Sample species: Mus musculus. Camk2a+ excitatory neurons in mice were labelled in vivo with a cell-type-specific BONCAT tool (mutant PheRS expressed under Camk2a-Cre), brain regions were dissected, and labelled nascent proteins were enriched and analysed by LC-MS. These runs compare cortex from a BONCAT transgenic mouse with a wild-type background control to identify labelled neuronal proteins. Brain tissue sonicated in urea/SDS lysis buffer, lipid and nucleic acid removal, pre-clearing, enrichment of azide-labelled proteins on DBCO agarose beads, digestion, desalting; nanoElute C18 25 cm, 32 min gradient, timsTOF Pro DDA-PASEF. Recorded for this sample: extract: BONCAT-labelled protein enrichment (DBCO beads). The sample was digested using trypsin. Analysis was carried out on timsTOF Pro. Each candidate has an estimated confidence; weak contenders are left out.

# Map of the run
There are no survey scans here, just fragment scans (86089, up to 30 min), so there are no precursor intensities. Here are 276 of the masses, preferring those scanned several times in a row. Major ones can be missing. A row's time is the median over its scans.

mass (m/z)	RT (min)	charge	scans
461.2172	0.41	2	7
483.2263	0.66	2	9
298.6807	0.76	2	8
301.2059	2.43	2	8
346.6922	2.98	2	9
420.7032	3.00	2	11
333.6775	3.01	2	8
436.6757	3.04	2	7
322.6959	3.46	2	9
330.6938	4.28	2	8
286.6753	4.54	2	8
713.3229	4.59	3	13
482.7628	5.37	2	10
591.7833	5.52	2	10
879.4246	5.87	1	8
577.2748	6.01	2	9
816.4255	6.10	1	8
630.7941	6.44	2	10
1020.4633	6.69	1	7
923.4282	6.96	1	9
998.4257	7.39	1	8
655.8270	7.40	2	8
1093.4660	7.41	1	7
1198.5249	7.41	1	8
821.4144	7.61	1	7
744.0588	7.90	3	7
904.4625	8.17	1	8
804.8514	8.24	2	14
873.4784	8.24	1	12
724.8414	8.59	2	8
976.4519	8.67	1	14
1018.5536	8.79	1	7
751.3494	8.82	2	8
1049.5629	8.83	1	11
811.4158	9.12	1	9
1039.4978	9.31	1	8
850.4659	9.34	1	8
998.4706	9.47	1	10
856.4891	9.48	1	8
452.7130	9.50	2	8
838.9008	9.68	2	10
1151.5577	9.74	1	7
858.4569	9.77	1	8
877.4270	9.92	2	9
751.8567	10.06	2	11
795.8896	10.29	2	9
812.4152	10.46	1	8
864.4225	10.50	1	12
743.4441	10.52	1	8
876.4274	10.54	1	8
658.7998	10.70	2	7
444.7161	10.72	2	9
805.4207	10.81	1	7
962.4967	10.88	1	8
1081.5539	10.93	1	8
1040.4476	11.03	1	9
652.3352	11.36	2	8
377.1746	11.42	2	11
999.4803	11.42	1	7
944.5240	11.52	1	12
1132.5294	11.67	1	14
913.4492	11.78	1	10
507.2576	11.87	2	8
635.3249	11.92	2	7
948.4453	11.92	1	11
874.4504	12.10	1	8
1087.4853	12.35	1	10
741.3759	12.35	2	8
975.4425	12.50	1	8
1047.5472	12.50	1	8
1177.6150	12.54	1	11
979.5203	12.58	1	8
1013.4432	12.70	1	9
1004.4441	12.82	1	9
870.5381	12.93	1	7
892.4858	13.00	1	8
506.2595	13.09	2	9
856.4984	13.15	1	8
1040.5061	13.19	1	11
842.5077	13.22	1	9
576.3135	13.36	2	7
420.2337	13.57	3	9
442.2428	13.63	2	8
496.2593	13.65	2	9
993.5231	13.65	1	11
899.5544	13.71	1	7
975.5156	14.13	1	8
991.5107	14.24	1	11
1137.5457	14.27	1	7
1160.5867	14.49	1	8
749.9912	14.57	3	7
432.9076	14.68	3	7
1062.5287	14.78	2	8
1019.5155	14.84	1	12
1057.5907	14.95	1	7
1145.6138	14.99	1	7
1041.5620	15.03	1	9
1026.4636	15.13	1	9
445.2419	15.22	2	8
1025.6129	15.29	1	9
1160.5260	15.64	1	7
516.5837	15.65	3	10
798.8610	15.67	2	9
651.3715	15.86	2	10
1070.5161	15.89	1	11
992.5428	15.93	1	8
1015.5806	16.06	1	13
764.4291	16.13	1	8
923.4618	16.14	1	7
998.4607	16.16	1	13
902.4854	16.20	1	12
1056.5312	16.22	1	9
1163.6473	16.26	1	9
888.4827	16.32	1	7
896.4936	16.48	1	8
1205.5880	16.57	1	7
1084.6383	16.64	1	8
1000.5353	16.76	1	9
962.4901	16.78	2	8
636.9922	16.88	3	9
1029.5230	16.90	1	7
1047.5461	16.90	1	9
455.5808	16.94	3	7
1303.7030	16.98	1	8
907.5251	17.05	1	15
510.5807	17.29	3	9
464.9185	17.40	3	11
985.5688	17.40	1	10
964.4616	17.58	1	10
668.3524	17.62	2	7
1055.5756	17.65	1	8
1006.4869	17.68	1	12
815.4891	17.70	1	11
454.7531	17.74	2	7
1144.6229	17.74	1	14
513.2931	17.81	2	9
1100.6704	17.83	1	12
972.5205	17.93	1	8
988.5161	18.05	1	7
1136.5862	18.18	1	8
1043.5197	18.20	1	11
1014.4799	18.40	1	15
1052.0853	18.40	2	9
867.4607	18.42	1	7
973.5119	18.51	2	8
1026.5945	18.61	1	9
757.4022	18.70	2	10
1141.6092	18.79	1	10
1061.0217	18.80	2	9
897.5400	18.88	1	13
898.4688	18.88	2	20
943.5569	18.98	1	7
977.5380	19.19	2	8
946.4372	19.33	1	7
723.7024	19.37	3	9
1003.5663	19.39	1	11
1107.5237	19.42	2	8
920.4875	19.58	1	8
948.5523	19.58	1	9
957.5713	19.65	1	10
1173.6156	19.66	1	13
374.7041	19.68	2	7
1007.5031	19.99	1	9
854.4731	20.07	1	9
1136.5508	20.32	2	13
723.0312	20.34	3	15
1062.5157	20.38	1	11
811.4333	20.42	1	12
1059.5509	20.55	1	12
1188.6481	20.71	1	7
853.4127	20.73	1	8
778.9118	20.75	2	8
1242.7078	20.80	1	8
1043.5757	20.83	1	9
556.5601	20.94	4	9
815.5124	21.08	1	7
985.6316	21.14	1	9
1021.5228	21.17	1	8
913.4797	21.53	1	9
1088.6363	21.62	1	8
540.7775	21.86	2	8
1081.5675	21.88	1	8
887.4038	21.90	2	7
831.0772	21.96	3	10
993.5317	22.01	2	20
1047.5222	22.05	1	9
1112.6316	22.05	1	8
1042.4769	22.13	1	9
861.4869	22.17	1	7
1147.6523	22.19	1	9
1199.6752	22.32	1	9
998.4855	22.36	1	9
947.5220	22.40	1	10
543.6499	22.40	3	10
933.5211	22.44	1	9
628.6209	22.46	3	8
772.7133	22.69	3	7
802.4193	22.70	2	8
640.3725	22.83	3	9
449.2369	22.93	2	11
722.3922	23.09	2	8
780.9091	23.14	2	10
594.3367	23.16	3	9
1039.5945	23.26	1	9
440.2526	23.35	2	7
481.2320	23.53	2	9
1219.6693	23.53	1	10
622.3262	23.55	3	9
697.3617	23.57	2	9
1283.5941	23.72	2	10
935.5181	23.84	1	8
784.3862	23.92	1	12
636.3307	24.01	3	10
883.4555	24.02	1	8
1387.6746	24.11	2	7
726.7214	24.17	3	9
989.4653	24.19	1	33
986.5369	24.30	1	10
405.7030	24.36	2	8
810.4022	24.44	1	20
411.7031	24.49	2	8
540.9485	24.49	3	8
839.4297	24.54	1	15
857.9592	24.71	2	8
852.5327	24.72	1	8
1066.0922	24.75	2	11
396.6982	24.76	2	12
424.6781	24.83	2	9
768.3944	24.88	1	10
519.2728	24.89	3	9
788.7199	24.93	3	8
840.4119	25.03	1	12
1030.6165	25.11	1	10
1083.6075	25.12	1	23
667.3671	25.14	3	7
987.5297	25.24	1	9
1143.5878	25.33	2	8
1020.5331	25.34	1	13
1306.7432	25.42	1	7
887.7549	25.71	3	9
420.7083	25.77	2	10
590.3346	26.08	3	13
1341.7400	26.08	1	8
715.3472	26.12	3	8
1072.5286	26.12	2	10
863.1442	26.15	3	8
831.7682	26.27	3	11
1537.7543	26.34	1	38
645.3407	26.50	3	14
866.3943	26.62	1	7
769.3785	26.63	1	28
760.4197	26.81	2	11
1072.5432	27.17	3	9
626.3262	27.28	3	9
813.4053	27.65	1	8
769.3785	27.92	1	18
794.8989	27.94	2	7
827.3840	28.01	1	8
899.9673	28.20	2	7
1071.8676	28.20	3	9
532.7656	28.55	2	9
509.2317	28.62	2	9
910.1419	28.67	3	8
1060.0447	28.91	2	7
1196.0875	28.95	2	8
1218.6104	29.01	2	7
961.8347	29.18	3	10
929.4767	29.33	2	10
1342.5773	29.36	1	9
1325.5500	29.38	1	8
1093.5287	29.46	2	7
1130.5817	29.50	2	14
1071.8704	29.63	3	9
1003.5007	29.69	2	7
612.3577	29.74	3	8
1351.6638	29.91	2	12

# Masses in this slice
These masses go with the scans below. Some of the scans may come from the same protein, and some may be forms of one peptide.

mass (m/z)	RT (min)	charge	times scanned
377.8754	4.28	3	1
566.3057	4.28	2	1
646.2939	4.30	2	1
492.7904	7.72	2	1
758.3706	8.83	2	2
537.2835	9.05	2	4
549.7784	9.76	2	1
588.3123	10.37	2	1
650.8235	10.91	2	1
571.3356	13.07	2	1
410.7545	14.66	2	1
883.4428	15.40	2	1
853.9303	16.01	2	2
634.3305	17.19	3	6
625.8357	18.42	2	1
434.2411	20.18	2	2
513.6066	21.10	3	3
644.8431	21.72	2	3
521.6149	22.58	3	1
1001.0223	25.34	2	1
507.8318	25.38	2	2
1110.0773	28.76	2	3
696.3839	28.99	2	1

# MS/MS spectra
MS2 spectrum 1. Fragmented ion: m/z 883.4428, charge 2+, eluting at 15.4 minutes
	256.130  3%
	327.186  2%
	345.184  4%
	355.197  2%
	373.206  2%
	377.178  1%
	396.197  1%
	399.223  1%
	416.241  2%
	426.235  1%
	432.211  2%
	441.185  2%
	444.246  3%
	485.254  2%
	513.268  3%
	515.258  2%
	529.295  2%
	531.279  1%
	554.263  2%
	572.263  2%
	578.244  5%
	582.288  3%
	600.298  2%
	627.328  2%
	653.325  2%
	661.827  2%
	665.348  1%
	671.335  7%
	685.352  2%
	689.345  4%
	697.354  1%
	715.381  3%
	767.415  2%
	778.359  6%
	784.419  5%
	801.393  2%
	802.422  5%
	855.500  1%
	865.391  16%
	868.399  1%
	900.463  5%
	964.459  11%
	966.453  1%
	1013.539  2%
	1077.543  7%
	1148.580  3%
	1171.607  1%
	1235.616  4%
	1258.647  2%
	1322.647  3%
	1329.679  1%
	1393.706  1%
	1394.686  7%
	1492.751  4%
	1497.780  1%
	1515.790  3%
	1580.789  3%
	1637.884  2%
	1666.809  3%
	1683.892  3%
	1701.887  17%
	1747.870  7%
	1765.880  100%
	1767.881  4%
Peptide candidates:
* VSSVASSALVSSLHM[Oxidation]M[Oxidation]K (99%)
Identified fragments: 256.130 [b_3-H2O], 355.197 [b_4-H2O], 373.206 [b_4], 426.235 [b_5-H2O], 441.185 [y_3], 444.246 [b_5], 513.268 [b_6-H2O], 531.279 [b_6], 578.244 [y_4], 600.298 [b_7-H2O], 627.328 [y_5-CH4SO], 661.827 [y_12++], 671.335 [b_8-H2O], 689.345 [b_8], 778.359 [y_6], 784.419 [b_9-H2O], 801.393 [b_16-H2O++], 802.422 [b_9], 865.391 [y_7], 900.463 [y_8-CH4SO], 964.459 [y_8], 1013.539 [y_9-CH4SO], 1077.543 [y_9], 1148.580 [y_10], 1171.607 [y_11-CH4SO], 1235.616 [y_11], 1258.647 [y_12-CH4SO], 1322.647 [y_12], 1329.679 [y_13-CH4SO], 1492.751 [y_14], 1515.790 [y_15-CH4SO], 1666.809 [y_16], 1765.880 [precursor]

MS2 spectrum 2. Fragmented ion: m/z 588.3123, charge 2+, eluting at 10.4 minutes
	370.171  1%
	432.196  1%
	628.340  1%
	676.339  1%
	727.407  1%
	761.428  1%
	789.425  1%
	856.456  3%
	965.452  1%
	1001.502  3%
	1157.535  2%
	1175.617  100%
Peptide candidates:
* YREVQLPDR (90%)
Identified fragments: 370.171 [y_3-NH3], 628.340 [y_5], 676.339 [b_5], 727.407 [y_6], 761.428 [a_6], 789.425 [b_6], 856.456 [y_7], 1001.502 [b_8], 1175.617 [precursor]

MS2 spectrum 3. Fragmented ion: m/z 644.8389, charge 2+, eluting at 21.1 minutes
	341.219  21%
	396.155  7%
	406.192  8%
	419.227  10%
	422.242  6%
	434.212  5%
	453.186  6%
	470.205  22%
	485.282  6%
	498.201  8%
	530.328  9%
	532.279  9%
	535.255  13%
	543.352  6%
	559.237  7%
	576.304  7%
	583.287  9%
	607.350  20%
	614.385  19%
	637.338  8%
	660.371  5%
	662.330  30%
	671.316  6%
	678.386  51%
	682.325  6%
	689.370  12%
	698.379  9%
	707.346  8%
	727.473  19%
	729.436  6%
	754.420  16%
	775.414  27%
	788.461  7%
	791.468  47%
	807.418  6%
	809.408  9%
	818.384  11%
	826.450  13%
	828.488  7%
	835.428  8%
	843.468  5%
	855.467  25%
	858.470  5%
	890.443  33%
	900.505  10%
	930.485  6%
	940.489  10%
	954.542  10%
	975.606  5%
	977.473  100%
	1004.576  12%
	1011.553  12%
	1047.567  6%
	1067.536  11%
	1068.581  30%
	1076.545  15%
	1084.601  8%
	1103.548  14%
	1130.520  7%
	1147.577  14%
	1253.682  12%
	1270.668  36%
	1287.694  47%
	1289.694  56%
Peptide candidates:
* GYGGYIASM[Oxidation]ILK (99%)
Identified fragments: 470.205 [a_5], 498.201 [b_5], 543.352 [y_5-CH4SO], 607.350 [y_5], 614.385 [y_6-CH4SO], 660.371 [y_6-H2O], 678.386 [y_6], 682.325 [b_7], 727.473 [y_7-CH4SO], 791.468 [y_7], 954.542 [y_8], 1004.576 [y_10-CH4SO], 1011.553 [y_9], 1068.581 [y_10]

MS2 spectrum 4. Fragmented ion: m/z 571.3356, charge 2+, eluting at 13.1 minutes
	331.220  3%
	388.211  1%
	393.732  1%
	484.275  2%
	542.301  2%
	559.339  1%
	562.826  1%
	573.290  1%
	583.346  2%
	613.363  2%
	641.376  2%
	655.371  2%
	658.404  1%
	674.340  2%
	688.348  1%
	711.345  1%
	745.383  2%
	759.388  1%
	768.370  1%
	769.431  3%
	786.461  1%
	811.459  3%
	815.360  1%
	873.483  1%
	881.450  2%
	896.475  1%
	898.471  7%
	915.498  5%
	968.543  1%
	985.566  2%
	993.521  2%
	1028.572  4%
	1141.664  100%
Peptide candidates:
* IIEQVLDRR (99%)
Identified fragments: 331.220 [y_2], 393.732 [y_6++], 484.275 [b_4], 542.301 [y_4-NH3], 559.339 [y_4], 562.826 [precursor-NH3++], 583.346 [b_5], 641.376 [y_5-NH3], 658.404 [y_5], 769.431 [y_6-NH3], 786.461 [y_6], 811.459 [b_7], 898.471 [y_7-NH3], 915.498 [y_7], 1028.572 [y_8], 1141.664 [precursor]

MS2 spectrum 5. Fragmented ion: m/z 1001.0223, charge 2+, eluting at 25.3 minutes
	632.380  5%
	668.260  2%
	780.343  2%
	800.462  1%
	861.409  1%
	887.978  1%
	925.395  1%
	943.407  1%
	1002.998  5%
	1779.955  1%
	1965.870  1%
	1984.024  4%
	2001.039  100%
Peptide candidates:
* GYSTEEIYNLAKPFGALK (60%)
* anything else (40%)
Identified fragments: 632.380 [y_6], 780.343 [b_7], 925.395 [b_8-H2O], 943.407 [b_8], 2001.039 [precursor]

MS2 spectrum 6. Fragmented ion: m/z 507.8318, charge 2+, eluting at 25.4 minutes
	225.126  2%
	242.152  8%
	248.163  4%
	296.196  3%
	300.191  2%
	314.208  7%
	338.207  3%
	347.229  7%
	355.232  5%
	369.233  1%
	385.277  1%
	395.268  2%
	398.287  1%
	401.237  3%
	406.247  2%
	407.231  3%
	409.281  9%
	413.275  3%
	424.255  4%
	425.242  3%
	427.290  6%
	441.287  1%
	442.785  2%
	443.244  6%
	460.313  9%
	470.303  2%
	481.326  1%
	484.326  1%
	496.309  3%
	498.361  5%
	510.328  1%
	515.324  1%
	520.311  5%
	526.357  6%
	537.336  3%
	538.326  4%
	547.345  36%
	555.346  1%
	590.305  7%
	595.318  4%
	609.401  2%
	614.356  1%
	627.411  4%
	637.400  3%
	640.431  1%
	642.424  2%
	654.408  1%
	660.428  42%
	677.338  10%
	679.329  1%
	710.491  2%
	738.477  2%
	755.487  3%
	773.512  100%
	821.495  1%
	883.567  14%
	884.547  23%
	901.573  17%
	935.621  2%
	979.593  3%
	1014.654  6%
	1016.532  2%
Peptide candidates:
* LQLLSLVTK (99%)
Identified fragments: 225.126 [b_2-NH3], 242.152 [b_2], 248.163 [y_2], 296.196 [LLS-H2O internal], 300.191 [SLV internal], 314.208 [LLS internal], 338.207 [b_3-NH3], 347.229 [y_3], 355.232 [b_3], 401.237 [SLVT internal], 413.275 [LSLV internal], 427.290 [LLSL internal], 460.313 [y_4], 537.336 [b_5-H2O], 538.326 [b_5-NH3], 547.345 [y_5], 555.346 [b_5], 642.424 [y_6-H2O], 660.428 [y_6], 773.512 [y_7], 883.567 [y_8-H2O], 884.547 [y_8-NH3], 901.573 [y_8], 1014.654 [precursor]

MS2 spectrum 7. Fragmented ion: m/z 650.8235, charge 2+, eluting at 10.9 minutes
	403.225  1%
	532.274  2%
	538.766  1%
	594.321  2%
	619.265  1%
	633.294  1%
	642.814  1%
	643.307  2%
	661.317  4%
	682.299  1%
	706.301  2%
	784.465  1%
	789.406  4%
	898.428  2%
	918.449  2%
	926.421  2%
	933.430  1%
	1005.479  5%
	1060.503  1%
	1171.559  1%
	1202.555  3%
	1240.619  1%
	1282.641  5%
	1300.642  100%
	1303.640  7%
Peptide candidates:
* [Gln->pyro-Glu]-QIASEKEEIDR (90%)
Identified fragments: 403.225 [y_3], 532.274 [y_4], 538.766 [y_9++], 643.307 [y_5-H2O], 661.317 [y_5], 789.406 [y_6], 898.428 [b_8], 918.449 [y_7], 1005.479 [y_8], 1300.642 [precursor]

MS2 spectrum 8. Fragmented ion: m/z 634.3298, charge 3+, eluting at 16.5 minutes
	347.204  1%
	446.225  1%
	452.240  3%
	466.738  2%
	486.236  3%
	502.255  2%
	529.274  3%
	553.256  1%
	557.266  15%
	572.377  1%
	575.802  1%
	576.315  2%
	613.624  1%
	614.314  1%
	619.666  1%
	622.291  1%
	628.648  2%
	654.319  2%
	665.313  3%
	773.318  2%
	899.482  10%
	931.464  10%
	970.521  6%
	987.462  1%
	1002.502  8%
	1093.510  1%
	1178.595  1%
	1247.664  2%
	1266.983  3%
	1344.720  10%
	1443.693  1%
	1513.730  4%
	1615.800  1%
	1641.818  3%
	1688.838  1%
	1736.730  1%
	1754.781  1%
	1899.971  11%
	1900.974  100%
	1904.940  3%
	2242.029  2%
Peptide candidates:
* REEAAPPT[Dehydrated]PAPDDLAQLK (85%)
* anything else (15%)
Identified fragments: 486.236 [b_4], 529.274 [a_5], 557.266 [b_5], 572.377 [y_5], 575.802 [y_11++], 628.648 [precursor-NH3+++], 654.319 [b_6], 665.313 [b_13++], 899.482 [y_8], 931.464 [b_9], 970.521 [y_9], 1002.502 [b_10], 1247.664 [y_12], 1344.720 [y_13], 1513.730 [b_15], 1900.974 [precursor]

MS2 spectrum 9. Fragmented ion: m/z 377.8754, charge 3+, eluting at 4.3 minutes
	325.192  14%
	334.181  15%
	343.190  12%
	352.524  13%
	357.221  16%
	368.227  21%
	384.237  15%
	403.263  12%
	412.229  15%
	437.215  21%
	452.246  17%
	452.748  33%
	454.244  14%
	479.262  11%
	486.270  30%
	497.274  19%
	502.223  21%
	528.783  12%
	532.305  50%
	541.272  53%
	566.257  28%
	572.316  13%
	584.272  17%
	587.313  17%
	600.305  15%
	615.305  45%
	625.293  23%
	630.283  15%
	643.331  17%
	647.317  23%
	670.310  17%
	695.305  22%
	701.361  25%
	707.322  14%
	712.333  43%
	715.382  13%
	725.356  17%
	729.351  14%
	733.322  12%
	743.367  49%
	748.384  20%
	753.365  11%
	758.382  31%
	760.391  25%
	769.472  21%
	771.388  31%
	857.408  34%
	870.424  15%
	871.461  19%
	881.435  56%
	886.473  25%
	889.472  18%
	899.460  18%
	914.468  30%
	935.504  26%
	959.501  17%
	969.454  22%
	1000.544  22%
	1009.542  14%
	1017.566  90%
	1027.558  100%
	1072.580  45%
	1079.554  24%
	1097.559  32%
Peptide candidates:
* NLRSEEQKK (99%)
Identified fragments: 357.221 [LRS internal], 384.237 [b_3], 403.263 [y_3], 452.748 [y_7++], 454.244 [b_4-NH3], 502.223 [RSEE internal], 532.305 [y_4], 572.316 [a_5], 600.305 [b_5], 643.331 [y_5-H2O], 712.333 [b_6-NH3], 729.351 [b_6], 748.384 [y_6], 857.408 [b_7], 886.473 [y_7-H2O], 1000.544 [y_8-NH3], 1017.566 [y_8]

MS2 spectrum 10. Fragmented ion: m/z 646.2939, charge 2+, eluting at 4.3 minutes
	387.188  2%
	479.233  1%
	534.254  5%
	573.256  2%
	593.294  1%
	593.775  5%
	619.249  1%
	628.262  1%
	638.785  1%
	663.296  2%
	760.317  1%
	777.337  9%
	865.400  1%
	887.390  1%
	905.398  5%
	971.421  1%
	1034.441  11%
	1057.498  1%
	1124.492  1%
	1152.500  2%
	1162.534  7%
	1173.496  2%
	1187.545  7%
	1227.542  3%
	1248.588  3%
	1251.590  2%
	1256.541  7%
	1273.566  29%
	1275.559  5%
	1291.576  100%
Peptide candidates:
* EKEQNETEER (99%)
Identified fragments: 387.188 [b_3], 534.254 [y_4], 573.256 [y_9-NH3++], 663.296 [y_5], 760.317 [y_6-NH3], 777.337 [y_6], 887.390 [y_7-H2O], 905.398 [y_7], 1034.441 [y_8], 1162.534 [y_9], 1291.576 [precursor]

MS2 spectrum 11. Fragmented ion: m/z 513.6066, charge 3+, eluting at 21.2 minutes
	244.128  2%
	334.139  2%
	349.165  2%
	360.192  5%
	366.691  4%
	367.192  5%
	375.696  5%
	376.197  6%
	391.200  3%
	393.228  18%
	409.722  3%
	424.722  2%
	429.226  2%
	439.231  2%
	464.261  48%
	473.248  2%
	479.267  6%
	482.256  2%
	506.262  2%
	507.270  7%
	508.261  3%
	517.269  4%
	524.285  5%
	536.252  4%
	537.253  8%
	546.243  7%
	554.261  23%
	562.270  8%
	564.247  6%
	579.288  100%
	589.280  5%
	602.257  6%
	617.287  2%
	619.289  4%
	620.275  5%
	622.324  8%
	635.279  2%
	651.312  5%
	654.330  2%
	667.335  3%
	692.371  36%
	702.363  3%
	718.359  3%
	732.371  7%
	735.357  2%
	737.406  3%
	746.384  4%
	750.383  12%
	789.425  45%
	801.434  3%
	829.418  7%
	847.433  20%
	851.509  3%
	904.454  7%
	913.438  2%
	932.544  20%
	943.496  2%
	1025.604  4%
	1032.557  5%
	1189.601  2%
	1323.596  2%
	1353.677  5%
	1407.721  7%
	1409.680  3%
Peptide candidates:
* LMYVKDPLDAFAR (75%)
* anything else (25%)
Identified fragments: 244.128 [KD internal], 334.139 [DAF internal], 366.691 [b_6-H2O++], 375.696 [b_6++], 376.197 [y_3-NH3], 393.228 [y_3], 464.261 [y_4], 479.267 [a_4], 506.262 [YVKD internal], 507.270 [b_4], 508.261 [y_9-NH3++], 562.270 [y_5-NH3], 579.288 [y_5], 692.371 [y_6], 732.371 [b_6-H2O], 750.383 [b_6], 789.425 [y_7], 829.418 [b_7-H2O], 847.433 [b_7], 904.454 [y_8], 943.496 [b_8-NH3], 1032.557 [y_9], 1407.721 [y_12-H2O]

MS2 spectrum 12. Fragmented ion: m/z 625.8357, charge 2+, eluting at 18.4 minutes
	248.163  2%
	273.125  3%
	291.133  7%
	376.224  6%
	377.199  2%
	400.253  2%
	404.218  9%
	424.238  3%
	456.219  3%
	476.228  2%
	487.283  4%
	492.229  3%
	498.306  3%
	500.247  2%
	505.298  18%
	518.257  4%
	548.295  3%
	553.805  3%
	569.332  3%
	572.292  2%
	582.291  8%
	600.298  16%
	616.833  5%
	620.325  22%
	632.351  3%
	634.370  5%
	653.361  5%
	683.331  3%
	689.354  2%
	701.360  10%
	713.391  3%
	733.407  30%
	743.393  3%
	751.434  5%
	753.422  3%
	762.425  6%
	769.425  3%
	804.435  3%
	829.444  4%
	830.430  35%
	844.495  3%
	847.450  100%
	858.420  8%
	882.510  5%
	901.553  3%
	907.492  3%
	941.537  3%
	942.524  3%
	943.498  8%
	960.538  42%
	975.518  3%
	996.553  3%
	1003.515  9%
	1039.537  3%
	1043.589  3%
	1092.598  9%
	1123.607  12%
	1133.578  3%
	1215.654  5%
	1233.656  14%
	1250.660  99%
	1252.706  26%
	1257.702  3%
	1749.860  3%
Peptide candidates:
* [Formyl]-VYINLDKETK (85%)
* anything else (15%)
Identified fragments: 248.163 [y_2], 273.125 [b_2-H2O], 291.133 [b_2], 376.224 [a_3], 377.199 [y_3], 404.218 [b_3], 424.238 [y_7++], 487.283 [y_4-H2O], 500.247 [b_4-H2O], 505.298 [y_4], 518.257 [b_4], 616.833 [precursor-H2O++], 620.325 [y_5], 733.407 [y_6], 829.444 [y_7-H2O], 830.430 [y_7-NH3], 847.450 [y_7], 942.524 [y_8-H2O], 943.498 [y_8-NH3], 960.538 [y_8], 975.518 [a_8], 1003.515 [b_8], 1123.607 [y_9], 1250.660 [precursor]

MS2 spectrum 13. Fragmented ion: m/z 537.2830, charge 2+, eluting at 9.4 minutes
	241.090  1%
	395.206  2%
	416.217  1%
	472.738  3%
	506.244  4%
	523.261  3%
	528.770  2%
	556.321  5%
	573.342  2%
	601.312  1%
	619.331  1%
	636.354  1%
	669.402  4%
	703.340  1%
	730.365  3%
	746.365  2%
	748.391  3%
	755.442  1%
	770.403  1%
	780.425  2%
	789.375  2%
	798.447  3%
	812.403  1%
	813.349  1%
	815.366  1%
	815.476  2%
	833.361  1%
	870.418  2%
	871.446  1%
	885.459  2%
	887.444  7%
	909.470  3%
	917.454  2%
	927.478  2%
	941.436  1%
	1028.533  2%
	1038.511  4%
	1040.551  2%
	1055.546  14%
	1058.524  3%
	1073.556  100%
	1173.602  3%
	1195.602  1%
Peptide candidates:
* EEELLRER (90%)
Identified fragments: 528.770 [precursor-NH3++], 556.321 [y_4-NH3], 573.342 [y_4], 669.402 [y_5-NH3], 770.403 [b_6], 798.447 [y_6-NH3], 815.476 [y_6], 927.478 [y_7-NH3], 1073.556 [precursor]

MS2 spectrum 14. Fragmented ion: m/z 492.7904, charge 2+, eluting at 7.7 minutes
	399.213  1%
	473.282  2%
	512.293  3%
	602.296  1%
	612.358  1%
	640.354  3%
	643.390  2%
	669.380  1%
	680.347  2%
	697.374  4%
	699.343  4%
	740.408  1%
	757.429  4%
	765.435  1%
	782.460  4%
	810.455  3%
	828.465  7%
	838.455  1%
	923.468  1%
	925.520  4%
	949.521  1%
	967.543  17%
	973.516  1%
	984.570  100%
Peptide candidates:
* RANGIQGLR (99%)
Identified fragments: 399.213 [b_4], 473.282 [y_4], 512.293 [b_5], 612.358 [a_6], 640.354 [b_6], 643.390 [y_6], 669.380 [a_7], 680.347 [b_7-NH3], 697.374 [b_7], 740.408 [y_7-NH3], 757.429 [y_7], 782.460 [a_8], 810.455 [b_8], 828.465 [y_8], 984.570 [precursor]

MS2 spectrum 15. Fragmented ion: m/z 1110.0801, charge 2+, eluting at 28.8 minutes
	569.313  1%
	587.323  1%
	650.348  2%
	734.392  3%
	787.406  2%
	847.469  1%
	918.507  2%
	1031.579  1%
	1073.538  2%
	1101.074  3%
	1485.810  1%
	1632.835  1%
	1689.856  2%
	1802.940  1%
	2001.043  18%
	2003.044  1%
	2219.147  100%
Peptide candidates:
* AFPTLGFLALDASQHSSLSTR (99%)
Identified fragments: 569.313 [b_6-H2O], 587.323 [b_6], 650.348 [y_6], 734.392 [b_7], 787.406 [y_7], 847.469 [b_8], 918.507 [b_9], 1073.538 [y_10], 1101.074 [precursor-H2O++], 1632.835 [y_15], 1689.856 [y_16], 1802.940 [y_17], 2001.043 [y_19], 2219.147 [precursor]

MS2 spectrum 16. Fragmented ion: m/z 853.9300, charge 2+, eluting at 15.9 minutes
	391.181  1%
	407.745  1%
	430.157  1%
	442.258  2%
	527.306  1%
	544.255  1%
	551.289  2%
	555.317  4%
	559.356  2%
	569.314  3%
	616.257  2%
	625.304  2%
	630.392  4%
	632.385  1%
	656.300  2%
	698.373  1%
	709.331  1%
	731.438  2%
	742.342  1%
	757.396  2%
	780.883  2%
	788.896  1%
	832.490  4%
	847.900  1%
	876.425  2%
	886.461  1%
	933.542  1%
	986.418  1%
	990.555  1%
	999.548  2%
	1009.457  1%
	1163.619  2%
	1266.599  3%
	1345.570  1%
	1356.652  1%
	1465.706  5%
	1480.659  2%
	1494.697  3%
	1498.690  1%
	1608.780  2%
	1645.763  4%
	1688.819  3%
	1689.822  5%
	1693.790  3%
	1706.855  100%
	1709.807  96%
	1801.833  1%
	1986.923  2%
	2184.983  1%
Peptide candidates:
* VILDEKEEDEFNVK (90%)
Identified fragments: 780.883 [b_13++], 1009.457 [y_8], 1266.599 [y_10], 1494.697 [y_12], 1706.855 [precursor]

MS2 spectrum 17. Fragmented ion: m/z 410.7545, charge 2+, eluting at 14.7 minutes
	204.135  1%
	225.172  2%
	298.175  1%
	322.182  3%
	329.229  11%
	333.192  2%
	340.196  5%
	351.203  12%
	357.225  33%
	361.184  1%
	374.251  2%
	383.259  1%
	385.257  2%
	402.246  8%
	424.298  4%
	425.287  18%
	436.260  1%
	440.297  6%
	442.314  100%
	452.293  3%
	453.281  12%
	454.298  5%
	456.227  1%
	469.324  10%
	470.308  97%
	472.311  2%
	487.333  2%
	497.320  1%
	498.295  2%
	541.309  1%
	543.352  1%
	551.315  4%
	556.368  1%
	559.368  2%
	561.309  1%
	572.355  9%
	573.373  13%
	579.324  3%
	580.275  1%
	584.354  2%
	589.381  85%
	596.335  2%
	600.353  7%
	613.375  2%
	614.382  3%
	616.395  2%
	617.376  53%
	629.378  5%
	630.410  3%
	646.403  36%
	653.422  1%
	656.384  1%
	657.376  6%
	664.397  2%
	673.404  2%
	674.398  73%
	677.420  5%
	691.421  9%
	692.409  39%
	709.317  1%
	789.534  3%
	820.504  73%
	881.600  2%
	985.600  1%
Peptide candidates:
* RLSIFGK (99%)
Identified fragments: 204.135 [y_2], 329.229 [a_3], 333.192 [y_3-H2O], 340.196 [b_3-NH3], 351.203 [y_3], 357.225 [b_3], 402.246 [precursor-NH3++], 442.314 [a_4], 452.293 [b_4-H2O], 453.281 [b_4-NH3], 470.308 [b_4], 551.315 [y_5], 589.381 [a_5], 600.353 [b_5-NH3], 617.376 [b_5], 646.403 [a_6], 656.384 [b_6-H2O], 657.376 [b_6-NH3], 664.397 [y_6], 674.398 [b_6], 820.504 [precursor]

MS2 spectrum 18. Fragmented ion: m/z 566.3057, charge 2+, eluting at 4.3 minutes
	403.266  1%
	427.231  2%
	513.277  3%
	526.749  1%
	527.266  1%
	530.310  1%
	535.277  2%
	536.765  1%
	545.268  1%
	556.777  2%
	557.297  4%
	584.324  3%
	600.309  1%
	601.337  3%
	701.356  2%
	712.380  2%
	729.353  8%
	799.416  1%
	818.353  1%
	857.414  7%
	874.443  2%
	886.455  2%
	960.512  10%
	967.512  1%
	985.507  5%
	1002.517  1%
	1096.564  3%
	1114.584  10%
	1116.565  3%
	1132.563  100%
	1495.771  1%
The same neutral mass as scan 9, at another charge and at about the same time. The peaks in common include that scan's b_5, b_6, b_7 and y_3.
Peptide candidates:
* NLRSEEQKK (90%)
Identified fragments: 403.266 [y_3], 600.309 [b_5], 701.356 [a_6], 729.353 [b_6], 857.414 [b_7], 985.507 [b_8]

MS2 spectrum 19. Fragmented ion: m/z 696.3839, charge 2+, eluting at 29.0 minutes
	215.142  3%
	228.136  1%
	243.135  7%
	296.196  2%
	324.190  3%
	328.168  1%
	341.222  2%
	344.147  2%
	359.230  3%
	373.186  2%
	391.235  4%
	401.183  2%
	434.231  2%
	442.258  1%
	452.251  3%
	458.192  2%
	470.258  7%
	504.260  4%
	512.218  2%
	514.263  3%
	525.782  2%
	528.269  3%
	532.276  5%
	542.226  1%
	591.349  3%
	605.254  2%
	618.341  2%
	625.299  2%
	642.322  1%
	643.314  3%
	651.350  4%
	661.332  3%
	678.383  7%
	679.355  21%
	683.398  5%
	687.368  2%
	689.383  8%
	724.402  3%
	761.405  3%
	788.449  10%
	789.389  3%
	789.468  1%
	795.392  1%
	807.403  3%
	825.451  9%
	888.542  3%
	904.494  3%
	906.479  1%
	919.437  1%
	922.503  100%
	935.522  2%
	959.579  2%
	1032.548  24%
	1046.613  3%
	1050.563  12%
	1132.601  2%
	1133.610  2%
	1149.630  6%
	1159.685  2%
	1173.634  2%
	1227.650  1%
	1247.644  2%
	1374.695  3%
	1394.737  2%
Peptide candidates:
* ELVQPFSSLFPK (99%)
Identified fragments: 215.142 [a_2], 228.136 [VQ internal], 243.135 [b_2], 324.190 [b_3-H2O], 373.186 [QPF internal], 391.235 [y_3], 452.251 [b_4-H2O], 470.258 [b_4], 525.782 [y_9++], 532.276 [PFSSL internal], 591.349 [y_5], 678.383 [y_6], 825.451 [y_7], 904.494 [y_8-H2O], 922.503 [y_8], 1032.548 [y_9-H2O], 1050.563 [y_9], 1132.601 [y_10-NH3], 1133.610 [y_10-NH3 isotope], 1149.630 [y_10], 1227.650 [b_11-H2O]

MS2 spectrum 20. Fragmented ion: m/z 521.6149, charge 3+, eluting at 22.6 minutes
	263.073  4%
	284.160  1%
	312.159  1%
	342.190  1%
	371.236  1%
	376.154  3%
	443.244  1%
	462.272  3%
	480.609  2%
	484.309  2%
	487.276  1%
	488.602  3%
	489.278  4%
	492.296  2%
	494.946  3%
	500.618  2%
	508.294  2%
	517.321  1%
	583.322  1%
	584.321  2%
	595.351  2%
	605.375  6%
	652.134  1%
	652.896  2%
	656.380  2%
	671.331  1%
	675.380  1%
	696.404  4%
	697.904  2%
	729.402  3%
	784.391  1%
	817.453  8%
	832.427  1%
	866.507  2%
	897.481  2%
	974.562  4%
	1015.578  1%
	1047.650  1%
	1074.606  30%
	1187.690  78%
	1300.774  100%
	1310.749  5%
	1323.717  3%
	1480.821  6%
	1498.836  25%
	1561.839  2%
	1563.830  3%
Peptide candidates:
* DM[Oxidation]IITRPDIGFLR (99%)
Identified fragments: 263.073 [b_2], 376.154 [b_3], 487.276 [y_8++], 492.296 [y_4], 605.375 [y_5], 817.453 [y_7], 1074.606 [y_9], 1187.690 [y_10], 1300.774 [y_11]

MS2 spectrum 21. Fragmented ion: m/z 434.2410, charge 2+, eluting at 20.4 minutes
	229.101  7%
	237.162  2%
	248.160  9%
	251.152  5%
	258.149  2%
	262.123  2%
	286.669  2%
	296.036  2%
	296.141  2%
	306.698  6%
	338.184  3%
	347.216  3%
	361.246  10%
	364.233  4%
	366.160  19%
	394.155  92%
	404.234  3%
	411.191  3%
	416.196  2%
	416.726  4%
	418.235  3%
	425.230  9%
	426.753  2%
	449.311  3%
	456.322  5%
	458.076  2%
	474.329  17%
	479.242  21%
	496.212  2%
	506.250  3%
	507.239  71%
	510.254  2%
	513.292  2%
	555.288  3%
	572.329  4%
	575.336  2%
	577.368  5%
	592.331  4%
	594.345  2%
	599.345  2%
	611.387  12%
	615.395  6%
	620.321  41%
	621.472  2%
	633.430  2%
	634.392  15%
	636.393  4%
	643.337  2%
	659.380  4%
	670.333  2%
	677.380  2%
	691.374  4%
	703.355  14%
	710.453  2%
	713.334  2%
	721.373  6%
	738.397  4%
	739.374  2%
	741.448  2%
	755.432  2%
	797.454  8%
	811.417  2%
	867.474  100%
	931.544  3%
Peptide candidates:
* C[Pyro-carbamidomethyl]LHILTK (65%)
* anything else (35%)
Identified fragments: 229.101 [a_2], 248.160 [y_2], 251.152 [LH internal], 361.246 [y_3], 364.233 [LHI internal], 366.160 [a_3], 394.155 [b_3], 425.230 [precursor-H2O++], 456.322 [y_4-H2O], 474.329 [y_4], 479.242 [a_4], 507.239 [b_4], 592.331 [a_5], 611.387 [y_5], 620.321 [b_5], 703.355 [b_6-H2O], 721.373 [b_6], 867.474 [precursor]

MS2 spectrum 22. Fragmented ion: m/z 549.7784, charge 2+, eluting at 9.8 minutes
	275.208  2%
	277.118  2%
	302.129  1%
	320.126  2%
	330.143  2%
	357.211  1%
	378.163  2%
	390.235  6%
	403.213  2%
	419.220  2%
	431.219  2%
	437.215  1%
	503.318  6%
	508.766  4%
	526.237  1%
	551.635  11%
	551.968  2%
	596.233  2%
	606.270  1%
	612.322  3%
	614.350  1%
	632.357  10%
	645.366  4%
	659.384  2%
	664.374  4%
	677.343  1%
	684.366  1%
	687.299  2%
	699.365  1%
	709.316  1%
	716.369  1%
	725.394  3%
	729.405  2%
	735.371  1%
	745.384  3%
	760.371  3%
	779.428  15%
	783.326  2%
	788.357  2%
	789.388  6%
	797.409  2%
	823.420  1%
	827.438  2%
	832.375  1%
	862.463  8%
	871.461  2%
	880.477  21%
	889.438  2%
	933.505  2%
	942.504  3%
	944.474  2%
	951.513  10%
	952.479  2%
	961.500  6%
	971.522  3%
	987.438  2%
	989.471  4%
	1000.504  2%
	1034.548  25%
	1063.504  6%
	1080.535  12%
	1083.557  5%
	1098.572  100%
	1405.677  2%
Peptide candidates:
* M[Oxidation]ATFEIDKK (99%)
Identified fragments: 275.208 [y_2], 320.126 [b_3], 357.211 [IDK internal], 378.163 [TFE internal], 390.235 [y_3], 503.318 [y_4], 596.233 [b_5], 614.350 [y_5-H2O], 632.357 [y_5], 709.316 [b_6], 779.428 [y_6], 862.463 [y_7-H2O], 880.477 [y_7], 933.505 [y_8-H2O], 951.513 [y_8]
Probable second peptide in the scan: RAPEPLYPR, charge 2, m/z 549.81; its peaks: 645.366 [y_5], 664.374 [b_6], 827.438 [b_7], 871.461 [y_7], 942.504 [y_8]

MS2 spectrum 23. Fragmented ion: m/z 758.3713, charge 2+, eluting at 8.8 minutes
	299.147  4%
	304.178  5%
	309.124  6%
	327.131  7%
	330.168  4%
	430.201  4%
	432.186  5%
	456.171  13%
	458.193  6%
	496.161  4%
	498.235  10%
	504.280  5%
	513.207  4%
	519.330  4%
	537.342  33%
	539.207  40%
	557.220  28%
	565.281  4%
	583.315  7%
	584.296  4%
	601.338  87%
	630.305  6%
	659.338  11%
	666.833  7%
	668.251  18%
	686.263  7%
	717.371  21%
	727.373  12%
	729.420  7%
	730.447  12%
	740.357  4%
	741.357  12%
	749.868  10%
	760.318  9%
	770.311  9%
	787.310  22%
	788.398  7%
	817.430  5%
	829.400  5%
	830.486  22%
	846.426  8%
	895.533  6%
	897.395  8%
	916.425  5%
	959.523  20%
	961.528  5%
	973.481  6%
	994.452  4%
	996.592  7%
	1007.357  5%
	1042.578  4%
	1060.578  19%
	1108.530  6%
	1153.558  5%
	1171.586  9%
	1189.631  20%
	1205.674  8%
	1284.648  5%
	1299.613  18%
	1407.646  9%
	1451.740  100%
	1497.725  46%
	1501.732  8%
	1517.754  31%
Peptide candidates:
* [Gln->pyro-Glu]-QSQETETKPPIM[Oxidation]K (99%)
Identified fragments: 309.124 [b_3-H2O], 327.131 [b_3], 456.171 [b_4], 504.280 [y_4], 537.342 [y_5-CH4SO], 539.207 [b_5-H2O], 557.220 [b_5], 601.338 [y_5], 659.338 [y_11++], 668.251 [b_6-H2O], 686.263 [b_6], 729.420 [y_6], 749.868 [precursor-NH3++], 787.310 [b_7], 830.486 [y_7], 897.395 [b_8-H2O], 959.523 [y_8], 994.452 [b_9-H2O], 1042.578 [y_9-H2O], 1060.578 [y_9], 1171.586 [y_10-H2O], 1189.631 [y_10]

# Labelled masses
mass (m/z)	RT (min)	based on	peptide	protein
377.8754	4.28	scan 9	NLRSEEQKK	Mtdh
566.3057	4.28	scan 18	NLRSEEQKK	Mtdh
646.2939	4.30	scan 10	EKEQNETEER	Znf638
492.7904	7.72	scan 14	RANGIQGLR	Ide
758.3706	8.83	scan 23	[Gln->pyro-Glu]-QSQETETKPPIM[Oxidation]K	Znf638
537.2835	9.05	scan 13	EEELLRER	Dpp9 (or a close relative)
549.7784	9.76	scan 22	M[Oxidation]ATFEIDKK	Ide
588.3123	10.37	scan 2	YREVQLPDR	Ide
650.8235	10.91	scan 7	[Gln->pyro-Glu]-QIASEKEEIDR	Ralbp1
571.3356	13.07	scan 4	IIEQVLDRR	Vps33b
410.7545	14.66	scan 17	RLSIFGK	Dpp10
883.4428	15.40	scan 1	VSSVASSALVSSLHM[Oxidation]M[Oxidation]K	Copg2
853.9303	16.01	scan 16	VILDEKEEDEFNVK	Znf638
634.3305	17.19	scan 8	REEAAPPT[Dehydrated]PAPDDLAQLK	Mtdh
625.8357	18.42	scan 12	[Formyl]-VYINLDKETK	Ndufs6
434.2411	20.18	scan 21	C[Pyro-carbamidomethyl]LHILTK (uncertain)	Copg2, if the peptide is right
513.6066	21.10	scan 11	LMYVKDPLDAFAR (uncertain)	-
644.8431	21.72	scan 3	GYGGYIASM[Oxidation]ILK	Dpp10
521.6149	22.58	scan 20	DM[Oxidation]IITRPDIGFLR	Clvs1
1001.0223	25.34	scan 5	GYSTEEIYNLAKPFGALK (uncertain)	Znf638, if the peptide is right
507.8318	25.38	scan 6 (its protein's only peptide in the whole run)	LQLLSLVTK	Gsdme (rests on one peptide)
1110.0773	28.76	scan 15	AFPTLGFLALDASQHSSLSTR	Txndc15
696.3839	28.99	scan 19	ELVQPFSSLFPK	Dpp9

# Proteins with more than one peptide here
- Scans 2, 14 and 22: 3 peptides of Insulin-degrading enzyme (Ide, Q9JHR7). These scans cover residues 649-657, 766-774 and 839-847 of its 1019 residues.
- Scans 3 and 17: 2 peptides of Inactive dipeptidyl peptidase 10 (Dpp10, Q6NXK7). These scans cover residues 645-663 of its 797 residues.
- Scans 8, 9 and 18: 2 peptides of Protein LYRIC (Mtdh, Q80WJ7). These scans cover residues 89-115 of its 579 residues.
- Scans 10, 16 and 23: 3 peptides of Zinc finger protein 638 (Znf638, Q61464). These scans cover residues 1303-1316, 1486-1498 and 1948-1957 of its 1960 residues. Scan 5 may belong here too.
- Scans 13 and 19: 2 peptides of Dipeptidyl peptidase 9 (Dpp9, Q8BVG4). These scans cover residues 123-130 and 336-347 of its 862 residues. 1 of the peptides could also come from a close relative.